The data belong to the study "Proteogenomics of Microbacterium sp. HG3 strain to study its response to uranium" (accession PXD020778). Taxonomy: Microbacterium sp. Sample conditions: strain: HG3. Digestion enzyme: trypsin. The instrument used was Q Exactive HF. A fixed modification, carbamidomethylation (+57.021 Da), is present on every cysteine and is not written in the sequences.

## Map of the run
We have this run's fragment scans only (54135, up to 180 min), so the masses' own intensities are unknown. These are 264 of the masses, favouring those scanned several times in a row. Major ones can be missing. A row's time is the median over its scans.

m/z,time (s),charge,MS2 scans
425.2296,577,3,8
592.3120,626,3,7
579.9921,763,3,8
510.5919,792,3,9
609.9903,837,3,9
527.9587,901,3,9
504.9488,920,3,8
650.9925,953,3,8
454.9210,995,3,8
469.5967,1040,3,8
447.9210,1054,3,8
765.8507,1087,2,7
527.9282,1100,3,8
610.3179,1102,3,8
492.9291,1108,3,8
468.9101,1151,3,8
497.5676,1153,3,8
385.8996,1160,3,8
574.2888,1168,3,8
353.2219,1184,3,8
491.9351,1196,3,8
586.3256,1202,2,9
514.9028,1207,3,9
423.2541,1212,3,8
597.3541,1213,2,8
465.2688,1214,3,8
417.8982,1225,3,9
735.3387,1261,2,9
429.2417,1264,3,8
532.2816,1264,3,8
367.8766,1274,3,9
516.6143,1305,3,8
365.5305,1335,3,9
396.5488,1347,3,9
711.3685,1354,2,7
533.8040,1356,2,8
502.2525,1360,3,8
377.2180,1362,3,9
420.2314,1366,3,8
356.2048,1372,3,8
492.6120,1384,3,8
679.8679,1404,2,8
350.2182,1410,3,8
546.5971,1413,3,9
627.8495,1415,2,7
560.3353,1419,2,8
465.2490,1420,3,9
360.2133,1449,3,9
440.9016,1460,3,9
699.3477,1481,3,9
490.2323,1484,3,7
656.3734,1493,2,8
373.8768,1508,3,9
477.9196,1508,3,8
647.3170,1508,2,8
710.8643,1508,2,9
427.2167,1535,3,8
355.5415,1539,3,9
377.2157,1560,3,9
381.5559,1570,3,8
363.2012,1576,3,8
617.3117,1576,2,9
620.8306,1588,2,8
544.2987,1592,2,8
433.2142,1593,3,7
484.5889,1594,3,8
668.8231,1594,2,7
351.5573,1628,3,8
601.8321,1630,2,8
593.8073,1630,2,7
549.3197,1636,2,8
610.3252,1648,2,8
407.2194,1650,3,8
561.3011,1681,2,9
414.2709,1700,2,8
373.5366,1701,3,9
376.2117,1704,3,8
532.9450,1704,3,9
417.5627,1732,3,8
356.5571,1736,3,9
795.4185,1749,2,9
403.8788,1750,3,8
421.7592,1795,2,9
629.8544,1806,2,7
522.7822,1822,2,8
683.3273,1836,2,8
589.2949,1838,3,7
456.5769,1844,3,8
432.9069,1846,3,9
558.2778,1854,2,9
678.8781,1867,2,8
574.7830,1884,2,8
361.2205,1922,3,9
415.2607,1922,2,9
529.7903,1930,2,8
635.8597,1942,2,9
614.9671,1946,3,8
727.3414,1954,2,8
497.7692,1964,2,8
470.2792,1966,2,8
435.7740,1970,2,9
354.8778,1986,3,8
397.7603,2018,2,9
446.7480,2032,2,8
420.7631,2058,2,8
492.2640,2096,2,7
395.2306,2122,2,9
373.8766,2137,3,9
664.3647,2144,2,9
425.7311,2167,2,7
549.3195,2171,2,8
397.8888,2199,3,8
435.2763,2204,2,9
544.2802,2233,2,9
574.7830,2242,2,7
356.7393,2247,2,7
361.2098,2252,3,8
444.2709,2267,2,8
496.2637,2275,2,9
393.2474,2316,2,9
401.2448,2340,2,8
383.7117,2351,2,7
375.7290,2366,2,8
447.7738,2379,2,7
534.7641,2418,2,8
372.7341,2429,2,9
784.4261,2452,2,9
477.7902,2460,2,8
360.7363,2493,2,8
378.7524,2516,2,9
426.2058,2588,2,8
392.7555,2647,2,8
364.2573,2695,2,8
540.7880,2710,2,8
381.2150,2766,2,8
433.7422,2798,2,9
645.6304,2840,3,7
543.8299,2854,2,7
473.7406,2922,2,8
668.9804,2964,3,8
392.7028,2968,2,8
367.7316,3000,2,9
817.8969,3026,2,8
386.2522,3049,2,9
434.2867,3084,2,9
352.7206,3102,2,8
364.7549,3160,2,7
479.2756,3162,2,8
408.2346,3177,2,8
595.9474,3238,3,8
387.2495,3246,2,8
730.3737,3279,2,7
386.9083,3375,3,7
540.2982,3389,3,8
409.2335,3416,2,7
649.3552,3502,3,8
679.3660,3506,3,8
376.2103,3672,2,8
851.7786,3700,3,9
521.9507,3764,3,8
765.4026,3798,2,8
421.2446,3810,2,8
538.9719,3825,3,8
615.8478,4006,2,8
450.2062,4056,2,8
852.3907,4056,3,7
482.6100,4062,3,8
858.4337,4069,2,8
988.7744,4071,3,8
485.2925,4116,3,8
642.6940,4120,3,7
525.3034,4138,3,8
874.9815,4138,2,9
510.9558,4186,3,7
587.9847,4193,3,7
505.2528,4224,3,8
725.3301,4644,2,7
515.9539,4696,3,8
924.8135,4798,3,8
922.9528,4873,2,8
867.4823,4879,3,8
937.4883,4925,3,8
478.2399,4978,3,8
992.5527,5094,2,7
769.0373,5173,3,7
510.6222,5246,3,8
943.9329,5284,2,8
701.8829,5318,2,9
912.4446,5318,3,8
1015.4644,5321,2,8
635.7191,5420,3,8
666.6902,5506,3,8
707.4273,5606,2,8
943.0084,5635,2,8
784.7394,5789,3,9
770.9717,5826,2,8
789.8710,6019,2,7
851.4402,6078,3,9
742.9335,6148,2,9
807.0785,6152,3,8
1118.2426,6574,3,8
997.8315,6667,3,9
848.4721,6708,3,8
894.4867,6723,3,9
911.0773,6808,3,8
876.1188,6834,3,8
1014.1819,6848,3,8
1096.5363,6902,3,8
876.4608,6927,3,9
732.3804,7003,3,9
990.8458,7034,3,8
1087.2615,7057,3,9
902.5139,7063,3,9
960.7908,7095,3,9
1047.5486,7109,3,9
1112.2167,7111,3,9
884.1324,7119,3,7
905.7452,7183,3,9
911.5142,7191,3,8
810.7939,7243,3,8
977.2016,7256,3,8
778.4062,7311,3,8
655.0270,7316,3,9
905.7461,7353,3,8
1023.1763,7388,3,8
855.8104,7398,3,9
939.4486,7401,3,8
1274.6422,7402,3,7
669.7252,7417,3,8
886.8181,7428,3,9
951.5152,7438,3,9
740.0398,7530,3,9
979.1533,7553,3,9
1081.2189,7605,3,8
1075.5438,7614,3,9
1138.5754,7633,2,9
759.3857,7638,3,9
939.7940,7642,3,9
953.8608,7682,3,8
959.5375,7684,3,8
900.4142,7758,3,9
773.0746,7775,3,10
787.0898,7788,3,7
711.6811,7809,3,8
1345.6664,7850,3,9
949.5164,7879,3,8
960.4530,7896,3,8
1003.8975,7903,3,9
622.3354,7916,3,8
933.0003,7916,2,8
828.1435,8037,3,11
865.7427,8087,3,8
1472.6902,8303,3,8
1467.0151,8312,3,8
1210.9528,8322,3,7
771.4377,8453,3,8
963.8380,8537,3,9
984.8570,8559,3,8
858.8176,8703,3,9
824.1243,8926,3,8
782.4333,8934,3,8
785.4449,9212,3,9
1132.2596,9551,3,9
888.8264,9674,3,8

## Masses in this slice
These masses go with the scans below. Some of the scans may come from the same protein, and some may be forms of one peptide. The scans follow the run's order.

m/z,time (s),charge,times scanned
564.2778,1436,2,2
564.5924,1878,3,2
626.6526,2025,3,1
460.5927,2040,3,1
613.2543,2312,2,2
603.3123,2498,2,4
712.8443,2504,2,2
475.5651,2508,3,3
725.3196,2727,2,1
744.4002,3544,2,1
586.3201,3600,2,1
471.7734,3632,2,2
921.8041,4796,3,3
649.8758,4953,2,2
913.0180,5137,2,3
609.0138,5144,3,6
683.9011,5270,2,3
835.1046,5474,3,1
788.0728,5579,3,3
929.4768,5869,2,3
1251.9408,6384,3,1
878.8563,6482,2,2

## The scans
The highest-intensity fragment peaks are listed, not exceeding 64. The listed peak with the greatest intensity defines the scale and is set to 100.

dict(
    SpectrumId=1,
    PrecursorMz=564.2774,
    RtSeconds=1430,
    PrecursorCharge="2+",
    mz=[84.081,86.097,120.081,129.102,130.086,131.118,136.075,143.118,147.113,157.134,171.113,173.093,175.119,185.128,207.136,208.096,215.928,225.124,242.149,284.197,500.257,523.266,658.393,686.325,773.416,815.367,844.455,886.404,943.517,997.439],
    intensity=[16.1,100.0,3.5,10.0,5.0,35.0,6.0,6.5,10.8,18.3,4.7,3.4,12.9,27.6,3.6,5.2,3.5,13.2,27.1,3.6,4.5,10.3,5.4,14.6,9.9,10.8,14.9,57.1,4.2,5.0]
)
Assigned peaks:
* 86.097 = immonium L/I
* 136.075 = immonium Y
* 175.119 = y(1)
* 225.124 = b(2)-NH3
* 242.149 = b(2)
* 523.266 = y(4)
* 686.325 = y(5)
* 815.367 = y(6)
* 886.404 = y(7)
* 997.439 = y(8)-NH3
ID: LQAEYANYR [very high]
From: Protein GrpE (grpE, A0AAJ5VAQ6, Microbacterium maritypicum)
Probably mixed in: IAVADGQQVVK (2+, m/z 564.32): y(1) 147.113, b(2) 185.128, b(3) 284.197, y(7) 773.416, y(8) 844.455, y(9) 943.517

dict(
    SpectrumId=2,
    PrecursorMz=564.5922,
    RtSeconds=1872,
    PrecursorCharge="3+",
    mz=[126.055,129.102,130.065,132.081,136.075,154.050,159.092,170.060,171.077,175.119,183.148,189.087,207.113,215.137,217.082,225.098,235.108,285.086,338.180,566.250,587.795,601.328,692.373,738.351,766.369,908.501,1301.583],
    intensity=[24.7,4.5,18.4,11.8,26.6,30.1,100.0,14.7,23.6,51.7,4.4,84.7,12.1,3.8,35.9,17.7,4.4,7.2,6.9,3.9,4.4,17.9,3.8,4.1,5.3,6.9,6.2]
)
Assigned peaks:
* 159.092 = immonium W
* 175.119 = y(1)
* 189.087 = a(2)
* 217.082 = b(2)
* 587.795 = y(11)²⁺
* 601.328 = y(5)
* 738.351 = y(13)²⁺
* 1301.583 = b(12)
ID: SEWDGSDASRPLTDR [high]

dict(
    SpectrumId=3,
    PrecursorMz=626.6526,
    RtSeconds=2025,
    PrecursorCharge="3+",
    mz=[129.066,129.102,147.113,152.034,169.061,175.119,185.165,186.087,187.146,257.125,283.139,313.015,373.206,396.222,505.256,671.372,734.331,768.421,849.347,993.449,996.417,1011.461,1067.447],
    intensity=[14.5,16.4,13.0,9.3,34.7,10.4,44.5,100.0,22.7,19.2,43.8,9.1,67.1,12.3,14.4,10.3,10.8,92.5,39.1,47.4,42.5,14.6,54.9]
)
Assigned peaks:
* 129.102 = y(1)-H2O
* 147.113 = y(1)
* 185.165 = a(2)
* 283.139 = int(PGQ)
* 373.206 = y(3)
* 396.222 = int(PGQI)
* 671.372 = y(6)
* 768.421 = y(7)
* 993.449 = b(9)-H2O
* 1011.461 = b(9)
ID: LVVEHCDASVPGQIPEK [high]

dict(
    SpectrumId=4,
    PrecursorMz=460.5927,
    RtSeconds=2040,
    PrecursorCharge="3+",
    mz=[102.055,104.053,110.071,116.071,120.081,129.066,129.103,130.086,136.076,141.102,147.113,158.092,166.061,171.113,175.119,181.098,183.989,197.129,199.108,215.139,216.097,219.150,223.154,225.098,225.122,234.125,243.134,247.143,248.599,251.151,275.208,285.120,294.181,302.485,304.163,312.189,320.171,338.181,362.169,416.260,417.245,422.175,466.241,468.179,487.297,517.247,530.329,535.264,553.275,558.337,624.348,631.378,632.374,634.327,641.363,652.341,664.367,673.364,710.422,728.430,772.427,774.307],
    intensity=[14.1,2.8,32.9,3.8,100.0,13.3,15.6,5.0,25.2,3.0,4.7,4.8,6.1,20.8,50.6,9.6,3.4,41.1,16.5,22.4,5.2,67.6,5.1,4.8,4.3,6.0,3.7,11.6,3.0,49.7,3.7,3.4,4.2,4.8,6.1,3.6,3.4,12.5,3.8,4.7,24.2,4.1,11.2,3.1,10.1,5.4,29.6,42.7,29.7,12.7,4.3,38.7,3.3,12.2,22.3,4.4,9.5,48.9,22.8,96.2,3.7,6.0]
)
Assigned peaks:
* 102.055 = immonium E
* 110.071 = immonium H
* 158.092 = y(1)-NH3
* 171.113 = int(PT-CO)
* 175.119 = y(1)
* 181.098 = int(PT-H2O)
* 197.129 = int(VP)
* 199.108 = int(PT)
* 215.139 = int(TL)
* 216.097 = int(SQ)
* 223.154 = a(2)
* 225.098 = int(HS)
* 225.122 = int(LE-H2O)
* 243.134 = int(LE)
* 251.151 = b(2)
* 304.163 = y(2)
* 320.171 = b(3)-H2O
* 338.181 = b(3)
* 417.245 = y(3)
* 466.241 = b(4)
* 530.329 = y(4)
* 535.264 = b(5)-H2O
* 553.275 = b(5)
* 624.348 = a(6)
* 631.378 = y(5)
* 634.327 = b(6)-H2O
* 652.341 = b(6)
* 710.422 = y(6)-H2O
* 728.430 = y(6)
ID: LHSQSVPTLLER [very high]

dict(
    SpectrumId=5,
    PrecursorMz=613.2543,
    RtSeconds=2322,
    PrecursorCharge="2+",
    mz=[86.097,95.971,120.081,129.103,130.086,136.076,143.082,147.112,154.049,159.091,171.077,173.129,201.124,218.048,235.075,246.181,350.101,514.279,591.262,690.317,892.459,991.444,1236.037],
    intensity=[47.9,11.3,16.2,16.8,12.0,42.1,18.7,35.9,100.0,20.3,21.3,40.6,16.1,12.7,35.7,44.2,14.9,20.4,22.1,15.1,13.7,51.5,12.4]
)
Assigned peaks:
* 129.103 = y(1)-H2O
* 130.086 = y(1)-NH3
* 147.112 = y(1)
* 159.091 = immonium W
* 171.077 = b(2)-CH4SO
* 235.075 = b(2)
* 246.181 = y(2)
* 350.101 = b(3)
* 591.262 = y(5)
* 991.444 = y(8)
ID: SM[Oxidation]DWVDDDVK [very high]
From: Glycerol kinase GlpK (glpK, A0ACD4B1M4, Microbacterium maritypicum)

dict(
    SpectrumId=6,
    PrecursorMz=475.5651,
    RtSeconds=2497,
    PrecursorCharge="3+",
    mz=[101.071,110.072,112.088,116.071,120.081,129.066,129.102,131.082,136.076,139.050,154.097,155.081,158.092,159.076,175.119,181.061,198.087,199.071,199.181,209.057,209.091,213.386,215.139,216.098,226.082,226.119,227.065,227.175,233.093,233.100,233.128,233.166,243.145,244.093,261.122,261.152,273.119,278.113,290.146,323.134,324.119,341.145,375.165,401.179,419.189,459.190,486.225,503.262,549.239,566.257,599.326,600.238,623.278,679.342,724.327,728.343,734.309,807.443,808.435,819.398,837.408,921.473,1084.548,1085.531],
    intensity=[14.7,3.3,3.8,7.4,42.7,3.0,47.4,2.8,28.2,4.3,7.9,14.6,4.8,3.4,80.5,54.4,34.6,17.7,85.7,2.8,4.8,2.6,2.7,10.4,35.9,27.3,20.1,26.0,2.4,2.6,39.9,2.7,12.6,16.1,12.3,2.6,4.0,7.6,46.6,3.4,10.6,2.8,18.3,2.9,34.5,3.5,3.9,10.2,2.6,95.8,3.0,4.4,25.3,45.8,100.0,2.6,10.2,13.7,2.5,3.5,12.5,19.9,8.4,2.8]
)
Assigned peaks:
* 101.071 = a(1)
* 112.088 = immonium R-NH3
* 120.081 = immonium F
* 136.076 = immonium Y
* 158.092 = y(1)-NH3
* 175.119 = y(1)
* 216.098 = a(2)
* 226.082 = b(2)-H2O
* 227.065 = b(2)-NH3
* 233.128 = int(PY-CO)
* 243.145 = int(NK)
* 244.093 = b(2)
* 261.122 = int(PY)
* 273.119 = y(2)-NH3
* 278.113 = int(YN)
* 290.146 = y(2)
* 323.134 = b(3)-H2O
* 324.119 = b(3)-NH3
* 341.145 = b(3)
* 375.165 = int(PYN)
* 401.179 = y(3)-H2O
* 419.189 = y(3)
* 503.262 = int(PYNK)
* 566.257 = y(4)
* 600.238 = b(5)-H2O
* 679.342 = y(5)
* 728.343 = b(6)-H2O
* 807.443 = y(6)
* 921.473 = y(7)
* 1084.548 = y(8)
ID: QDPYNKLFEDR [very high]
From: ATP-dependent Clp protease proteolytic subunit (NMQ05_07520, A0ACD4BAA0, Microbacterium maritypicum)

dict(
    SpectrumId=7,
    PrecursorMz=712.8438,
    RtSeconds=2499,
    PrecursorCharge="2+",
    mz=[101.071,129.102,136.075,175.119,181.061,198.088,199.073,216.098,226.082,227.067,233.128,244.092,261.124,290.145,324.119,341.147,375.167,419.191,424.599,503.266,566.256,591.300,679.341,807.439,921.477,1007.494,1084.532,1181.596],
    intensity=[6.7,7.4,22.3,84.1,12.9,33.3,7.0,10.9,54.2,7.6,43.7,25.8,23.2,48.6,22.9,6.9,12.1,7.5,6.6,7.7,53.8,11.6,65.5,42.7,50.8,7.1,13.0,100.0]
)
Same neutral mass as scan 6, in a different charge state and at about the same time. Recurring here: that scan's y(1), y(2), y(3), y(4), y(5), y(6), y(7) and y(8).
Assigned peaks:
* 101.071 = a(1)
* 136.075 = immonium Y
* 175.119 = y(1)
* 216.098 = a(2)
* 226.082 = b(2)-H2O
* 227.067 = b(2)-NH3
* 233.128 = int(PY-CO)
* 244.092 = b(2)
* 261.124 = int(PY)
* 290.145 = y(2)
* 324.119 = b(3)-NH3
* 341.147 = b(3)
* 375.167 = int(PYN)
* 419.191 = y(3)
* 566.256 = y(4)
* 591.300 = y(9)²⁺
* 679.341 = y(5)
* 807.439 = y(6)
* 921.477 = y(7)
* 1084.532 = y(8)
* 1181.596 = y(9)
ID: QDPYNKLFEDR [very high]
From: ATP-dependent Clp protease proteolytic subunit (NMQ05_07520, A0ACD4BAA0, Microbacterium maritypicum)

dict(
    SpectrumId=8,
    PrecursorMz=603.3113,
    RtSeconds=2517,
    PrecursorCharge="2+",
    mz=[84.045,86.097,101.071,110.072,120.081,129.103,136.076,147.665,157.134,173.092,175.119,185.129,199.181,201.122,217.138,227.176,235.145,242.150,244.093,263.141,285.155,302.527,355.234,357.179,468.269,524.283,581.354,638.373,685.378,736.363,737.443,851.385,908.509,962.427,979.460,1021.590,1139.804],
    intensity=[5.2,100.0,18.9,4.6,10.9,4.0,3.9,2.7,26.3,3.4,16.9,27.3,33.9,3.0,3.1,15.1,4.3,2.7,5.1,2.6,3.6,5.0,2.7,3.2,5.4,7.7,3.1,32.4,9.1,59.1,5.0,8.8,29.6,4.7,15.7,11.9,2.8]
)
Assigned peaks:
* 84.045 = immonium Q-NH3
* 86.097 = immonium L/I
* 101.071 = immonium Q
* 120.081 = immonium F
* 175.119 = y(1)
* 199.181 = a(2)
* 227.176 = b(2)
* 242.150 = int(LQ)
* 244.093 = int(QD)
* 355.234 = b(3)
* 357.179 = int(LQD)
* 524.283 = y(4)
* 736.363 = y(6)
* 851.385 = y(7)
* 962.427 = y(8)-NH3
ID: ILQDPDTTFR [very high]

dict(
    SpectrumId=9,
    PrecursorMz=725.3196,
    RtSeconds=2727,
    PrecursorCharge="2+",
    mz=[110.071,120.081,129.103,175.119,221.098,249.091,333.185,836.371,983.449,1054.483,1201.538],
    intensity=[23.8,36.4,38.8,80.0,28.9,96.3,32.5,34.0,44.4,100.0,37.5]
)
Assigned peaks:
* 120.081 = immonium F
* 175.119 = y(1)
* 221.098 = a(2)
* 249.091 = b(2)
* 333.185 = y(3)
* 836.371 = y(8)
* 983.449 = y(9)
* 1054.483 = y(10)
* 1201.538 = y(11)
ID: M[Oxidation]TFAFESTADGTR [very high]

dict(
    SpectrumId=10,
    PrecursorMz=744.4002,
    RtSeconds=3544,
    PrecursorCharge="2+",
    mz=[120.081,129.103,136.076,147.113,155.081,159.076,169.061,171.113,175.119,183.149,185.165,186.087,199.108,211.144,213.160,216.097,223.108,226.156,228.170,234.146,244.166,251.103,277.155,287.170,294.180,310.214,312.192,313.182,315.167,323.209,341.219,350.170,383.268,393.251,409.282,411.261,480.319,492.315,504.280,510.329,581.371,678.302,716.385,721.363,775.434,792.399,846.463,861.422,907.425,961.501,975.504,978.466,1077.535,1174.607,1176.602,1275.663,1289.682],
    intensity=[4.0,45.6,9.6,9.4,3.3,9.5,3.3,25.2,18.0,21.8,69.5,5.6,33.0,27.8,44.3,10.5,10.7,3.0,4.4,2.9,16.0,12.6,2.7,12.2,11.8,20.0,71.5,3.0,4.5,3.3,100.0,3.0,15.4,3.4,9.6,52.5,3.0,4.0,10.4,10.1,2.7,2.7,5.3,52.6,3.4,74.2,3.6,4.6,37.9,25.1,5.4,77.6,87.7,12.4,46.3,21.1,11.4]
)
Assigned peaks:
* 120.081 = immonium F
* 155.081 = int(PG)
* 159.076 = int(AS)
* 171.113 = a(2)
* 175.119 = y(1)
* 183.149 = int(PI-CO)
* 199.108 = b(2)
* 211.144 = int(PI)
* 294.180 = b(3)-H2O
* 310.214 = int(PIV)
* 312.192 = b(3)
* 383.268 = a(4)
* 393.251 = b(4)-H2O
* 409.282 = int(PIVV)
* 411.261 = b(4)
* 480.319 = int(PIVVA)
* 492.315 = b(5)-H2O
* 510.329 = b(5)
* 581.371 = b(6)
* 721.363 = y(7)
* 792.399 = y(8)
* 907.425 = y(9)
* 978.466 = y(10)
* 1077.535 = y(11)
* 1176.602 = y(12)
* 1289.682 = y(13)
ID: TPIVVADAPGFASSR [very high]
From: 3-hydroxyacyl-CoA dehydrogenase family protein (PWF71_05105, A0AAJ6AQP4, Microbacterium maritypicum)
Probably mixed in: VLTGGVDASALYPPK (2+, m/z 744.41): y(1) 147.113, b(2) 213.160, y(2) 244.166, y(3) 341.219, y(4) 504.280, y(7) 775.434, y(9) 961.501, y(12) 1174.607, y(13) 1275.663

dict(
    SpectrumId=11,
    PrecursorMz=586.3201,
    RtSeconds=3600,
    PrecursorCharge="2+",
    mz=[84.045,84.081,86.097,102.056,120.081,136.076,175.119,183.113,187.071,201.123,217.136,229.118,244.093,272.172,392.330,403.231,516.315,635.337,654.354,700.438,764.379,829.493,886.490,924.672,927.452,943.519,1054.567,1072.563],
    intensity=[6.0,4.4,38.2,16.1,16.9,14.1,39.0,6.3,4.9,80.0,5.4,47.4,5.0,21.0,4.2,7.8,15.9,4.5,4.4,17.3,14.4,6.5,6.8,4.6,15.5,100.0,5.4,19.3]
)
Assigned peaks:
* 84.045 = immonium E-H2O
* 86.097 = immonium L/I
* 102.056 = immonium E
* 175.119 = y(1)
* 187.071 = int(EG)
* 201.123 = a(2)
* 229.118 = b(2)
* 244.093 = int(EGG)
* 403.231 = y(3)
* 516.315 = y(4)
* 700.438 = y(6)
* 886.490 = y(8)
* 943.519 = y(9)
* 1054.567 = y(10)-H2O
* 1072.563 = y(10)
ID: VEGGELALLDR [very high]

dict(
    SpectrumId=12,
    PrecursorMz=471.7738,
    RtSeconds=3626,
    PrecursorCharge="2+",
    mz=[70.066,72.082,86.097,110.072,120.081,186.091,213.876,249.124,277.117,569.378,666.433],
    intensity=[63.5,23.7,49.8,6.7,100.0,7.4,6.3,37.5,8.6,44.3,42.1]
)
Assigned peaks:
* 70.066 = immonium P
* 86.097 = immonium L/I
* 120.081 = immonium F
* 249.124 = a(2)
* 277.117 = b(2)
* 569.378 = y(5)
* 666.433 = y(6)
ID: FEPPALLR [high]
From: 3-hydroxyacyl-CoA dehydrogenase family protein (PWF71_05105, A0AAJ6AQP4, Microbacterium maritypicum)

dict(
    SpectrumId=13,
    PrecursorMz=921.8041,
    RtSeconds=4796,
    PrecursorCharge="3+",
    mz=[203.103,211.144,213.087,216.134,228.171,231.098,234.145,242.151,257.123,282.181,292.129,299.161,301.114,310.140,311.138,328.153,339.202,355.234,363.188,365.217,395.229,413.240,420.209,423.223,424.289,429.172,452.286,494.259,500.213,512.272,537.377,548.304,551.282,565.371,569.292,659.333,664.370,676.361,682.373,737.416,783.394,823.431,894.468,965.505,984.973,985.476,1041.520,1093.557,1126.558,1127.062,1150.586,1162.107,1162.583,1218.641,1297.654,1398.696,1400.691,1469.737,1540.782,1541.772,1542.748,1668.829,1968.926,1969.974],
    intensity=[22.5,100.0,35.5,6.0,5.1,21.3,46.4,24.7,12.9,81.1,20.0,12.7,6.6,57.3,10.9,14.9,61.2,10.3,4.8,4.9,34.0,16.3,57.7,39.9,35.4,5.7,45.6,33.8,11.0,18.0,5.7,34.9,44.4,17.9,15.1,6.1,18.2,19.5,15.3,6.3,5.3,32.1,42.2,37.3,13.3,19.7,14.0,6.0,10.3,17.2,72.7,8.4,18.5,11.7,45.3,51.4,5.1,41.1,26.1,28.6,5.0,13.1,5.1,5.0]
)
Assigned peaks:
* 203.103 = a(2)
* 211.144 = int(PI)
* 213.087 = b(2)-H2O
* 216.134 = y(2)-H2O
* 231.098 = b(2)
* 234.145 = y(2)
* 242.151 = int(IAG)
* 257.123 = int(QQ)
* 282.181 = int(PIA)
* 301.114 = int(GDQ)
* 310.140 = b(3)-H2O
* 328.153 = b(3)
* 339.202 = int(PIAG)
* 355.234 = int(IAGI)
* 363.188 = y(3)
* 420.209 = y(4)
* 423.223 = b(4)-H2O
* 429.172 = int(GDQQ)
* 452.286 = int(PIAGI)
* 494.259 = b(5)-H2O
* 512.272 = b(5)
* 548.304 = y(5)
* 551.282 = b(6)-H2O
* 565.371 = int(PIAGIL)
* 569.292 = b(6)
* 659.333 = y(6)-NH3
* 664.370 = b(7)-H2O
* 676.361 = y(6)
* 682.373 = b(7)
* 823.431 = y(7)
* 894.468 = y(8)
* 965.505 = y(9)
* 984.973 = y(19)²⁺
* 985.476 = y(19)²⁺ iso1
* 1041.520 = y(20)²⁺
* 1093.557 = y(10)
* 1150.586 = y(11)
* 1297.654 = y(12)
* 1398.696 = y(13)
* 1469.737 = y(14)
* 1540.782 = y(15)
* 1668.829 = y(16)
* 1968.926 = y(19)
ID: ETPIAGILGDQQAATFGQAAFQKGESK [very high]
From: Glycerol kinase GlpK (glpK, A0ACD4B1M4, Microbacterium maritypicum)

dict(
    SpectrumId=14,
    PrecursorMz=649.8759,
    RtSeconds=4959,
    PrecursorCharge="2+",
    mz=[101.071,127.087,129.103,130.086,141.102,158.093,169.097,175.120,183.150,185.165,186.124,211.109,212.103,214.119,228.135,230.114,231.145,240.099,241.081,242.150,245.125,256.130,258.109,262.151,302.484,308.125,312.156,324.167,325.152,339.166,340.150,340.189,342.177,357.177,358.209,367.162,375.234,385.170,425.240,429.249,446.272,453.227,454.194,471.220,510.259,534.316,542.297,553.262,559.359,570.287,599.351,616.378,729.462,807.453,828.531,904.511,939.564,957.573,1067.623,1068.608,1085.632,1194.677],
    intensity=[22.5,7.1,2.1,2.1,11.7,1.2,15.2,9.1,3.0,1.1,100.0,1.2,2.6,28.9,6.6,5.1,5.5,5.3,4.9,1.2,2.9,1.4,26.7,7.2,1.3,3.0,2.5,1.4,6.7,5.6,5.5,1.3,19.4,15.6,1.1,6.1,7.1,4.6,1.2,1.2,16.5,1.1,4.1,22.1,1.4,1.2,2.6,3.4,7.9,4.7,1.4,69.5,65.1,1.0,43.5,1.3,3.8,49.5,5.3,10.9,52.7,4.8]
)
Assigned peaks:
* 101.071 = immonium Q
* 158.093 = y(1)-NH3
* 175.120 = y(1)
* 186.124 = a(2)
* 214.119 = b(2)
* 228.135 = int(VQ)
* 230.114 = int(QE-CO)
* 240.099 = int(QE-H2O)
* 242.150 = int(GLA)
* 245.125 = y(2)-NH3
* 258.109 = int(QE)
* 262.151 = y(2)
* 324.167 = b(3)-H2O
* 325.152 = b(3)-NH3
* 339.166 = int(VQE-H2O)
* 342.177 = b(3)
* 357.177 = int(VQE)
* 358.209 = y(3)-NH3
* 375.234 = y(3)
* 429.249 = y(4)-NH3
* 446.272 = y(4)
* 454.194 = b(4)-NH3
* 471.220 = b(4)
* 534.316 = y(10)-H2O²⁺
* 542.297 = a(5)
* 553.262 = b(5)-NH3
* 559.359 = y(5)
* 570.287 = b(5)
* 599.351 = y(6)-NH3
* 616.378 = y(6)
* 729.462 = y(7)
* 828.531 = y(8)
* 939.564 = y(9)-H2O
* 957.573 = y(9)
* 1067.623 = y(10)-H2O
* 1068.608 = y(10)-NH3
* 1085.632 = y(10)
ID: NVQEVIGLALSR [very high]
From: Glycerol kinase GlpK (glpK, A0ACD4B1M4, Microbacterium maritypicum)

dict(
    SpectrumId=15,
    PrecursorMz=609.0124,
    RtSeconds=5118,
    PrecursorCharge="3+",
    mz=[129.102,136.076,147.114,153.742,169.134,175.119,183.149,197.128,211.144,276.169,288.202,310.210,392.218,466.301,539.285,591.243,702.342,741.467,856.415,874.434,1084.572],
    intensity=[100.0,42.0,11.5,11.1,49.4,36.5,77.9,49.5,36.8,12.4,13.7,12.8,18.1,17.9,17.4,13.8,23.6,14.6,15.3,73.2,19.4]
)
Assigned peaks:
* 129.102 = y(1)-H2O
* 136.076 = immonium Y
* 147.114 = y(1)
* 276.169 = b(2)
* 392.218 = y(4)
* 466.301 = int(PVVGL)
* 539.285 = y(5)
* 702.342 = y(6)
* 741.467 = b(7)
* 856.415 = y(8)-H2O
* 874.434 = y(8)
* 1084.572 = y(10)
ID: FKPVVGLPLATYFSGTK [high]
From: Glycerol kinase GlpK (glpK, A0ACD4B1M4, Microbacterium maritypicum)

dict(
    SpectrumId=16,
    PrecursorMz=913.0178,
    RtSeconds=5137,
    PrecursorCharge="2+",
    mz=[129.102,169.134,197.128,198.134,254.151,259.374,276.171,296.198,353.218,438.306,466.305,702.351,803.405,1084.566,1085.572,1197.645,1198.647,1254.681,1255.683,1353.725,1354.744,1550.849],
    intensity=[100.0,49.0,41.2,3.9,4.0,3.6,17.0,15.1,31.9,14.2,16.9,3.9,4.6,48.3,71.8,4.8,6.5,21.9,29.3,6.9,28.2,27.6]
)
The same neutral mass as scan 15, at another charge and at about the same time. The peaks in common include scan 15's b(2), y(6) and y(10).
Assigned peaks:
* 129.102 = y(1)-H2O
* 276.171 = b(2)
* 702.351 = y(6)
* 803.405 = y(7)
* 1084.566 = y(10)
* 1197.645 = y(11)
* 1198.647 = y(11) iso1
* 1254.681 = y(12)
* 1255.683 = y(12) iso1
* 1353.725 = y(13)
ID: FKPVVGLPLATYFSGTK [high]
From: Glycerol kinase GlpK (glpK, A0ACD4B1M4, Microbacterium maritypicum)

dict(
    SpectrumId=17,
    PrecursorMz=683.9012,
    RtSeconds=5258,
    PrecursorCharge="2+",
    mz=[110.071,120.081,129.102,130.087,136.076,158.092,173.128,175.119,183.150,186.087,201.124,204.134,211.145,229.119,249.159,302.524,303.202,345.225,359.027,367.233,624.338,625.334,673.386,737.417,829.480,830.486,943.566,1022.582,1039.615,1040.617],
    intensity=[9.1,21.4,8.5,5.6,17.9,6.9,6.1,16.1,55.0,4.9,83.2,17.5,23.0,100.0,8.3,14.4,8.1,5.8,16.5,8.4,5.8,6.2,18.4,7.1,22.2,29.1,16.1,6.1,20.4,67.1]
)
Assigned peaks:
* 129.102 = y(1)-H2O
* 130.087 = y(1)-NH3
* 183.150 = int(PL-CO)
* 201.124 = a(2)
* 204.134 = y(2)
* 211.145 = int(PL)
* 229.119 = b(2)
* 303.202 = y(3)
* 367.233 = int(VPLG)
* 673.386 = y(7)
* 829.480 = y(9)
* 1022.582 = y(11)-NH3
* 1039.615 = y(11)
ID: DLVPLGVEGAIVGK [high]

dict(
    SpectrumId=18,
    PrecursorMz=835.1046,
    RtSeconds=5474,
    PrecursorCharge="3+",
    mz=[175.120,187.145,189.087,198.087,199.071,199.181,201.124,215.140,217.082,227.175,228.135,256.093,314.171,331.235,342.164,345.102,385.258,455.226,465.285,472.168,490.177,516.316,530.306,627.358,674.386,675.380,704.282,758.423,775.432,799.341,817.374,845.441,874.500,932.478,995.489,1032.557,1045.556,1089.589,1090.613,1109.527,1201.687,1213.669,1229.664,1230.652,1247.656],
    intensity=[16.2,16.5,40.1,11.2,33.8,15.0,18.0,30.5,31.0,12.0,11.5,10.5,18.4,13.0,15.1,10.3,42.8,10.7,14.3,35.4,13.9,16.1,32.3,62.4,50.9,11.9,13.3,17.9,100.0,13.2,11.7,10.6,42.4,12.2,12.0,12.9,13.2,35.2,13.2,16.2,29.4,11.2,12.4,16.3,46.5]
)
Assigned peaks:
* 189.087 = a(2)
* 199.071 = b(2)-H2O
* 199.181 = int(IL-CO)
* 201.124 = int(TV)
* 217.082 = b(2)
* 227.175 = int(IL)
* 228.135 = int(VAG)
* 331.235 = y(3)
* 472.168 = b(5)-H2O
* 490.177 = b(5)
* 516.316 = y(5)
* 674.386 = y(7)
* 704.282 = b(7)
* 775.432 = y(8)
* 799.341 = b(8)-H2O
* 874.500 = y(9)
* 1032.557 = y(11)
* 1089.589 = y(12)
* 1229.664 = y(14)-H2O
* 1247.656 = y(14)
ID: DTDGTVDILVAGVGTGGTVTGTGQALK [high]

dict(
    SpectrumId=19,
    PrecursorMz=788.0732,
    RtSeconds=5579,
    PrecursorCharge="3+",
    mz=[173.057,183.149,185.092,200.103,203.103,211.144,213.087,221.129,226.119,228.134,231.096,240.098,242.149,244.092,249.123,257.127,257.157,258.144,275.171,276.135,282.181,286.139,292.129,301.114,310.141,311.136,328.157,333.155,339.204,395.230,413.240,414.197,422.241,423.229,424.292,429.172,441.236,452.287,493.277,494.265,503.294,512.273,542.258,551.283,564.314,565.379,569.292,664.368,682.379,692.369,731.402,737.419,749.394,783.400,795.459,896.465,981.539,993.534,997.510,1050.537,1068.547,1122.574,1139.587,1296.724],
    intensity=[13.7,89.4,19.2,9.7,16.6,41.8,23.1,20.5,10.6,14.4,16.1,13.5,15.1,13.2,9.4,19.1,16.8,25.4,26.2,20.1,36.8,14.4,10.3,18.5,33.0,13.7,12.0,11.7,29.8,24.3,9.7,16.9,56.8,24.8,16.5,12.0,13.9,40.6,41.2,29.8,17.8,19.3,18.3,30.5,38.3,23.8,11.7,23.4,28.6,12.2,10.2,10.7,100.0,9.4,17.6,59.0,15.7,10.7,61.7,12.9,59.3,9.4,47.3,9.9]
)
Compared with scan 13, this peptide measures about 401.19 Da lighter. Recurring here: that scan's b(2), b(5), b(6) and b(7). Moved by the same mass: scan 13's y(6) to 275.171 (y(2) here), y(7) to 422.241 (y(3) here), y(8) to 493.277 (y(4) here), y(9) to 564.314 (y(5) here), y(10) to 692.369 (y(6) here).
Assigned peaks:
* 173.057 = int(GD)
* 183.149 = int(PI-CO)
* 200.103 = int(QA)
* 203.103 = a(2)
* 211.144 = int(PI)
* 213.087 = b(2)-H2O
* 221.129 = int(TF-CO)
* 231.096 = b(2)
* 242.149 = int(IAG)
* 244.092 = int(DQ)
* 249.123 = int(TF)
* 258.144 = y(2)-NH3
* 275.171 = y(2)
* 276.135 = int(FQ)
* 282.181 = int(PIA)
* 286.139 = int(LGD)
* 301.114 = int(GDQ)
* 310.141 = b(3)-H2O
* 333.155 = int(FGQ)
* 339.204 = int(PIAG)
* 413.240 = a(4)
* 414.197 = int(LGDQ)
* 422.241 = y(3)
* 423.229 = b(4)-H2O
* 429.172 = int(GDQQ)
* 441.236 = b(4)
* 452.287 = int(PIAGI)
* 493.277 = y(4)
* 494.265 = b(5)-H2O
* 512.273 = b(5)
* 551.283 = b(6)-H2O
* 564.314 = y(5)
* 569.292 = b(6)
* 664.368 = b(7)-H2O
* 682.379 = b(7)
* 692.369 = y(6)
* 749.394 = y(7)
* 795.459 = b(8)
* 896.465 = y(8)
* 997.510 = y(9)
* 1050.537 = y(10)-H2O
* 1068.547 = y(10)
* 1122.574 = y(11)-NH3
* 1139.587 = y(11)
ID: ETPIAGILGDQQAATFGQAAFQK [very high]
From: Glycerol kinase GlpK (glpK, A0ACD4B1M4, Microbacterium maritypicum)

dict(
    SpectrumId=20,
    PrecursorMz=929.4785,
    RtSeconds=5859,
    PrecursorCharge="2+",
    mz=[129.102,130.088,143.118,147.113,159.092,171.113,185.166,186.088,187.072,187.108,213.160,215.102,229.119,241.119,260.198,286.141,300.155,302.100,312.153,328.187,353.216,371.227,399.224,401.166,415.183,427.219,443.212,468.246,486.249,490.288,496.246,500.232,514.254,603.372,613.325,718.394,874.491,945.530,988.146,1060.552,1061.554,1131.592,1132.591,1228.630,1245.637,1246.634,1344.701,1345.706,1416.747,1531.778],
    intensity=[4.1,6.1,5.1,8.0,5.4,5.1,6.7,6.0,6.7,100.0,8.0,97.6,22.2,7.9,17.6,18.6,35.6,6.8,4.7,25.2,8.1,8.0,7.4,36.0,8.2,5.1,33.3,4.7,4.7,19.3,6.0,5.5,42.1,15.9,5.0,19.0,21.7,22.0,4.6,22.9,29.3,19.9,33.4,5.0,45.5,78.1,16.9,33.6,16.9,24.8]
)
Assigned peaks:
* 129.102 = y(1)-H2O
* 130.088 = y(1)-NH3
* 143.118 = int(AV-CO)
* 147.113 = y(1)
* 171.113 = int(AV)
* 185.166 = int(VL-CO)
* 186.088 = int(NA)
* 187.072 = int(DA)
* 187.108 = a(2)
* 213.160 = int(VL)
* 215.102 = b(2)
* 229.119 = int(LD)
* 260.198 = y(2)
* 286.141 = int(DAV)
* 300.155 = int(LDA)
* 328.187 = b(3)
* 371.227 = y(3)-H2O
* 399.224 = int(VLDA)
* 443.212 = b(4)
* 490.288 = y(4)
* 496.246 = b(5)-H2O
* 514.254 = b(5)
* 603.372 = y(5)
* 613.325 = b(6)
* 718.394 = y(6)
* 874.491 = y(8)
* 945.530 = y(9)
* 1060.552 = y(10)
* 1061.554 = y(10) iso1
* 1131.592 = y(11)
* 1245.637 = y(12)
* 1344.701 = y(13)
ID: DVLDAVNADAGVDLTELK [very high]
From: Glycerol kinase GlpK (glpK, A0ACD4B1M4, Microbacterium maritypicum)

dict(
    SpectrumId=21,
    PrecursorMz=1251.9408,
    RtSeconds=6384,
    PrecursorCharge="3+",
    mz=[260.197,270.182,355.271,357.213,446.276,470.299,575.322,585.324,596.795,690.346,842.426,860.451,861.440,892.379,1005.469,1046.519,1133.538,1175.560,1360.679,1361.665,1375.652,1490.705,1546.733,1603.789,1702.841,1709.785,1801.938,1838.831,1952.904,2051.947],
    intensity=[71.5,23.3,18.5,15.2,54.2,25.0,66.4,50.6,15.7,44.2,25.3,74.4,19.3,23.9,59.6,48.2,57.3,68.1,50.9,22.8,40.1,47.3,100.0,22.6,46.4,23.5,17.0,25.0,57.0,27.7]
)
Assigned peaks:
* 260.197 = y(2)
* 355.271 = b(3)
* 357.213 = int(KLD)
* 446.276 = y(3)
* 470.299 = b(4)
* 575.322 = y(4)
* 585.324 = b(5)
* 690.346 = y(5)
* 842.426 = b(7)
* 860.451 = y(7)
* 1005.469 = b(8)
* 1046.519 = y(9)
* 1133.538 = b(10)
* 1175.560 = y(10)
* 1360.679 = y(12)
* 1375.652 = b(12)
* 1490.705 = b(13)
* 1546.733 = y(14)
* 1603.789 = b(14)
* 1702.841 = b(15)
* 1709.785 = y(15)
* 1801.938 = b(16)
* 1838.831 = y(16)
* 1952.904 = y(17)
* 2051.947 = y(18)
ID: IKLDDEQYGALEDLVVNEYGEGKEADAVDEWLK [very high]

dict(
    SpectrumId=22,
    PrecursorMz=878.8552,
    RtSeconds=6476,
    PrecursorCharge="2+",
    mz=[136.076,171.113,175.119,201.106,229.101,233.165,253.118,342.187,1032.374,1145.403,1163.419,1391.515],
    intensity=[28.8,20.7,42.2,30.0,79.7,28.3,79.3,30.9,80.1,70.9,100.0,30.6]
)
Assigned peaks:
* 171.113 = b(2)
* 201.106 = int(MP-CO)
* 229.101 = int(MP)
* 253.118 = y(2)
* 342.187 = int(PMI)
* 1032.374 = b(11)
* 1145.403 = b(12)-H2O
* 1163.419 = b(12)
* 1391.515 = b(14)
ID: LGTGGADDDDDMPMIFS [high]

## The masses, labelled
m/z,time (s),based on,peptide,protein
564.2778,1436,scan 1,LQAEYANYR,grpE
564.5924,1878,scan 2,SEWDGSDASRPLTDR,-
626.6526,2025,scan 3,LVVEHCDASVPGQIPEK,-
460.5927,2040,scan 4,LHSQSVPTLLER,-
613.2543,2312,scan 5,SM[Oxidation]DWVDDDVK,glpK
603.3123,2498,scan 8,ILQDPDTTFR,-
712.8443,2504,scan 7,QDPYNKLFEDR,ATP-dependent Clp protease proteolytic subunit (A0ACD4BAA0)
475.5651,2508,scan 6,QDPYNKLFEDR,ATP-dependent Clp protease proteolytic subunit (A0ACD4BAA0)
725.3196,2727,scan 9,M[Oxidation]TFAFESTADGTR,-
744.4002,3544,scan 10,TPIVVADAPGFASSR,3-hydroxyacyl-CoA dehydrogenase family protein (A0AAJ6AQP4)
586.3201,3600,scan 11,VEGGELALLDR,-
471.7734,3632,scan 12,FEPPALLR,3-hydroxyacyl-CoA dehydrogenase family protein (A0AAJ6AQP4)
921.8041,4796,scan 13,ETPIAGILGDQQAATFGQAAFQKGESK,glpK
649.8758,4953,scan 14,NVQEVIGLALSR,glpK
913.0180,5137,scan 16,FKPVVGLPLATYFSGTK,glpK
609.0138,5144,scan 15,FKPVVGLPLATYFSGTK,glpK
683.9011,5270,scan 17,DLVPLGVEGAIVGK,-
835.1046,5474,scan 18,DTDGTVDILVAGVGTGGTVTGTGQALK,-
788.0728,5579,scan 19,ETPIAGILGDQQAATFGQAAFQK,glpK
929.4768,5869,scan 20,DVLDAVNADAGVDLTELK,glpK
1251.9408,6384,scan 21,IKLDDEQYGALEDLVVNEYGEGKEADAVDEWLK,-
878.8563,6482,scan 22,LGTGGADDDDDMPMIFS,-

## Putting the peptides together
- Scans 5, 13, 14, 15, 16, 19 and 20: 6 peptides of Glycerol kinase GlpK (glpK, A0ACD4B1M4, Microbacterium maritypicum). These scans cover residues 54-65, 123-139, 237-263, 392-409 and 495-504 of its 504 residues.
- Scans 10 and 12: 2 peptides of 3-hydroxyacyl-CoA dehydrogenase family protein (PWF71_05105, A0AAJ6AQP4, Microbacterium maritypicum). These scans cover residues 182-196 and 260-267 of its 289 residues.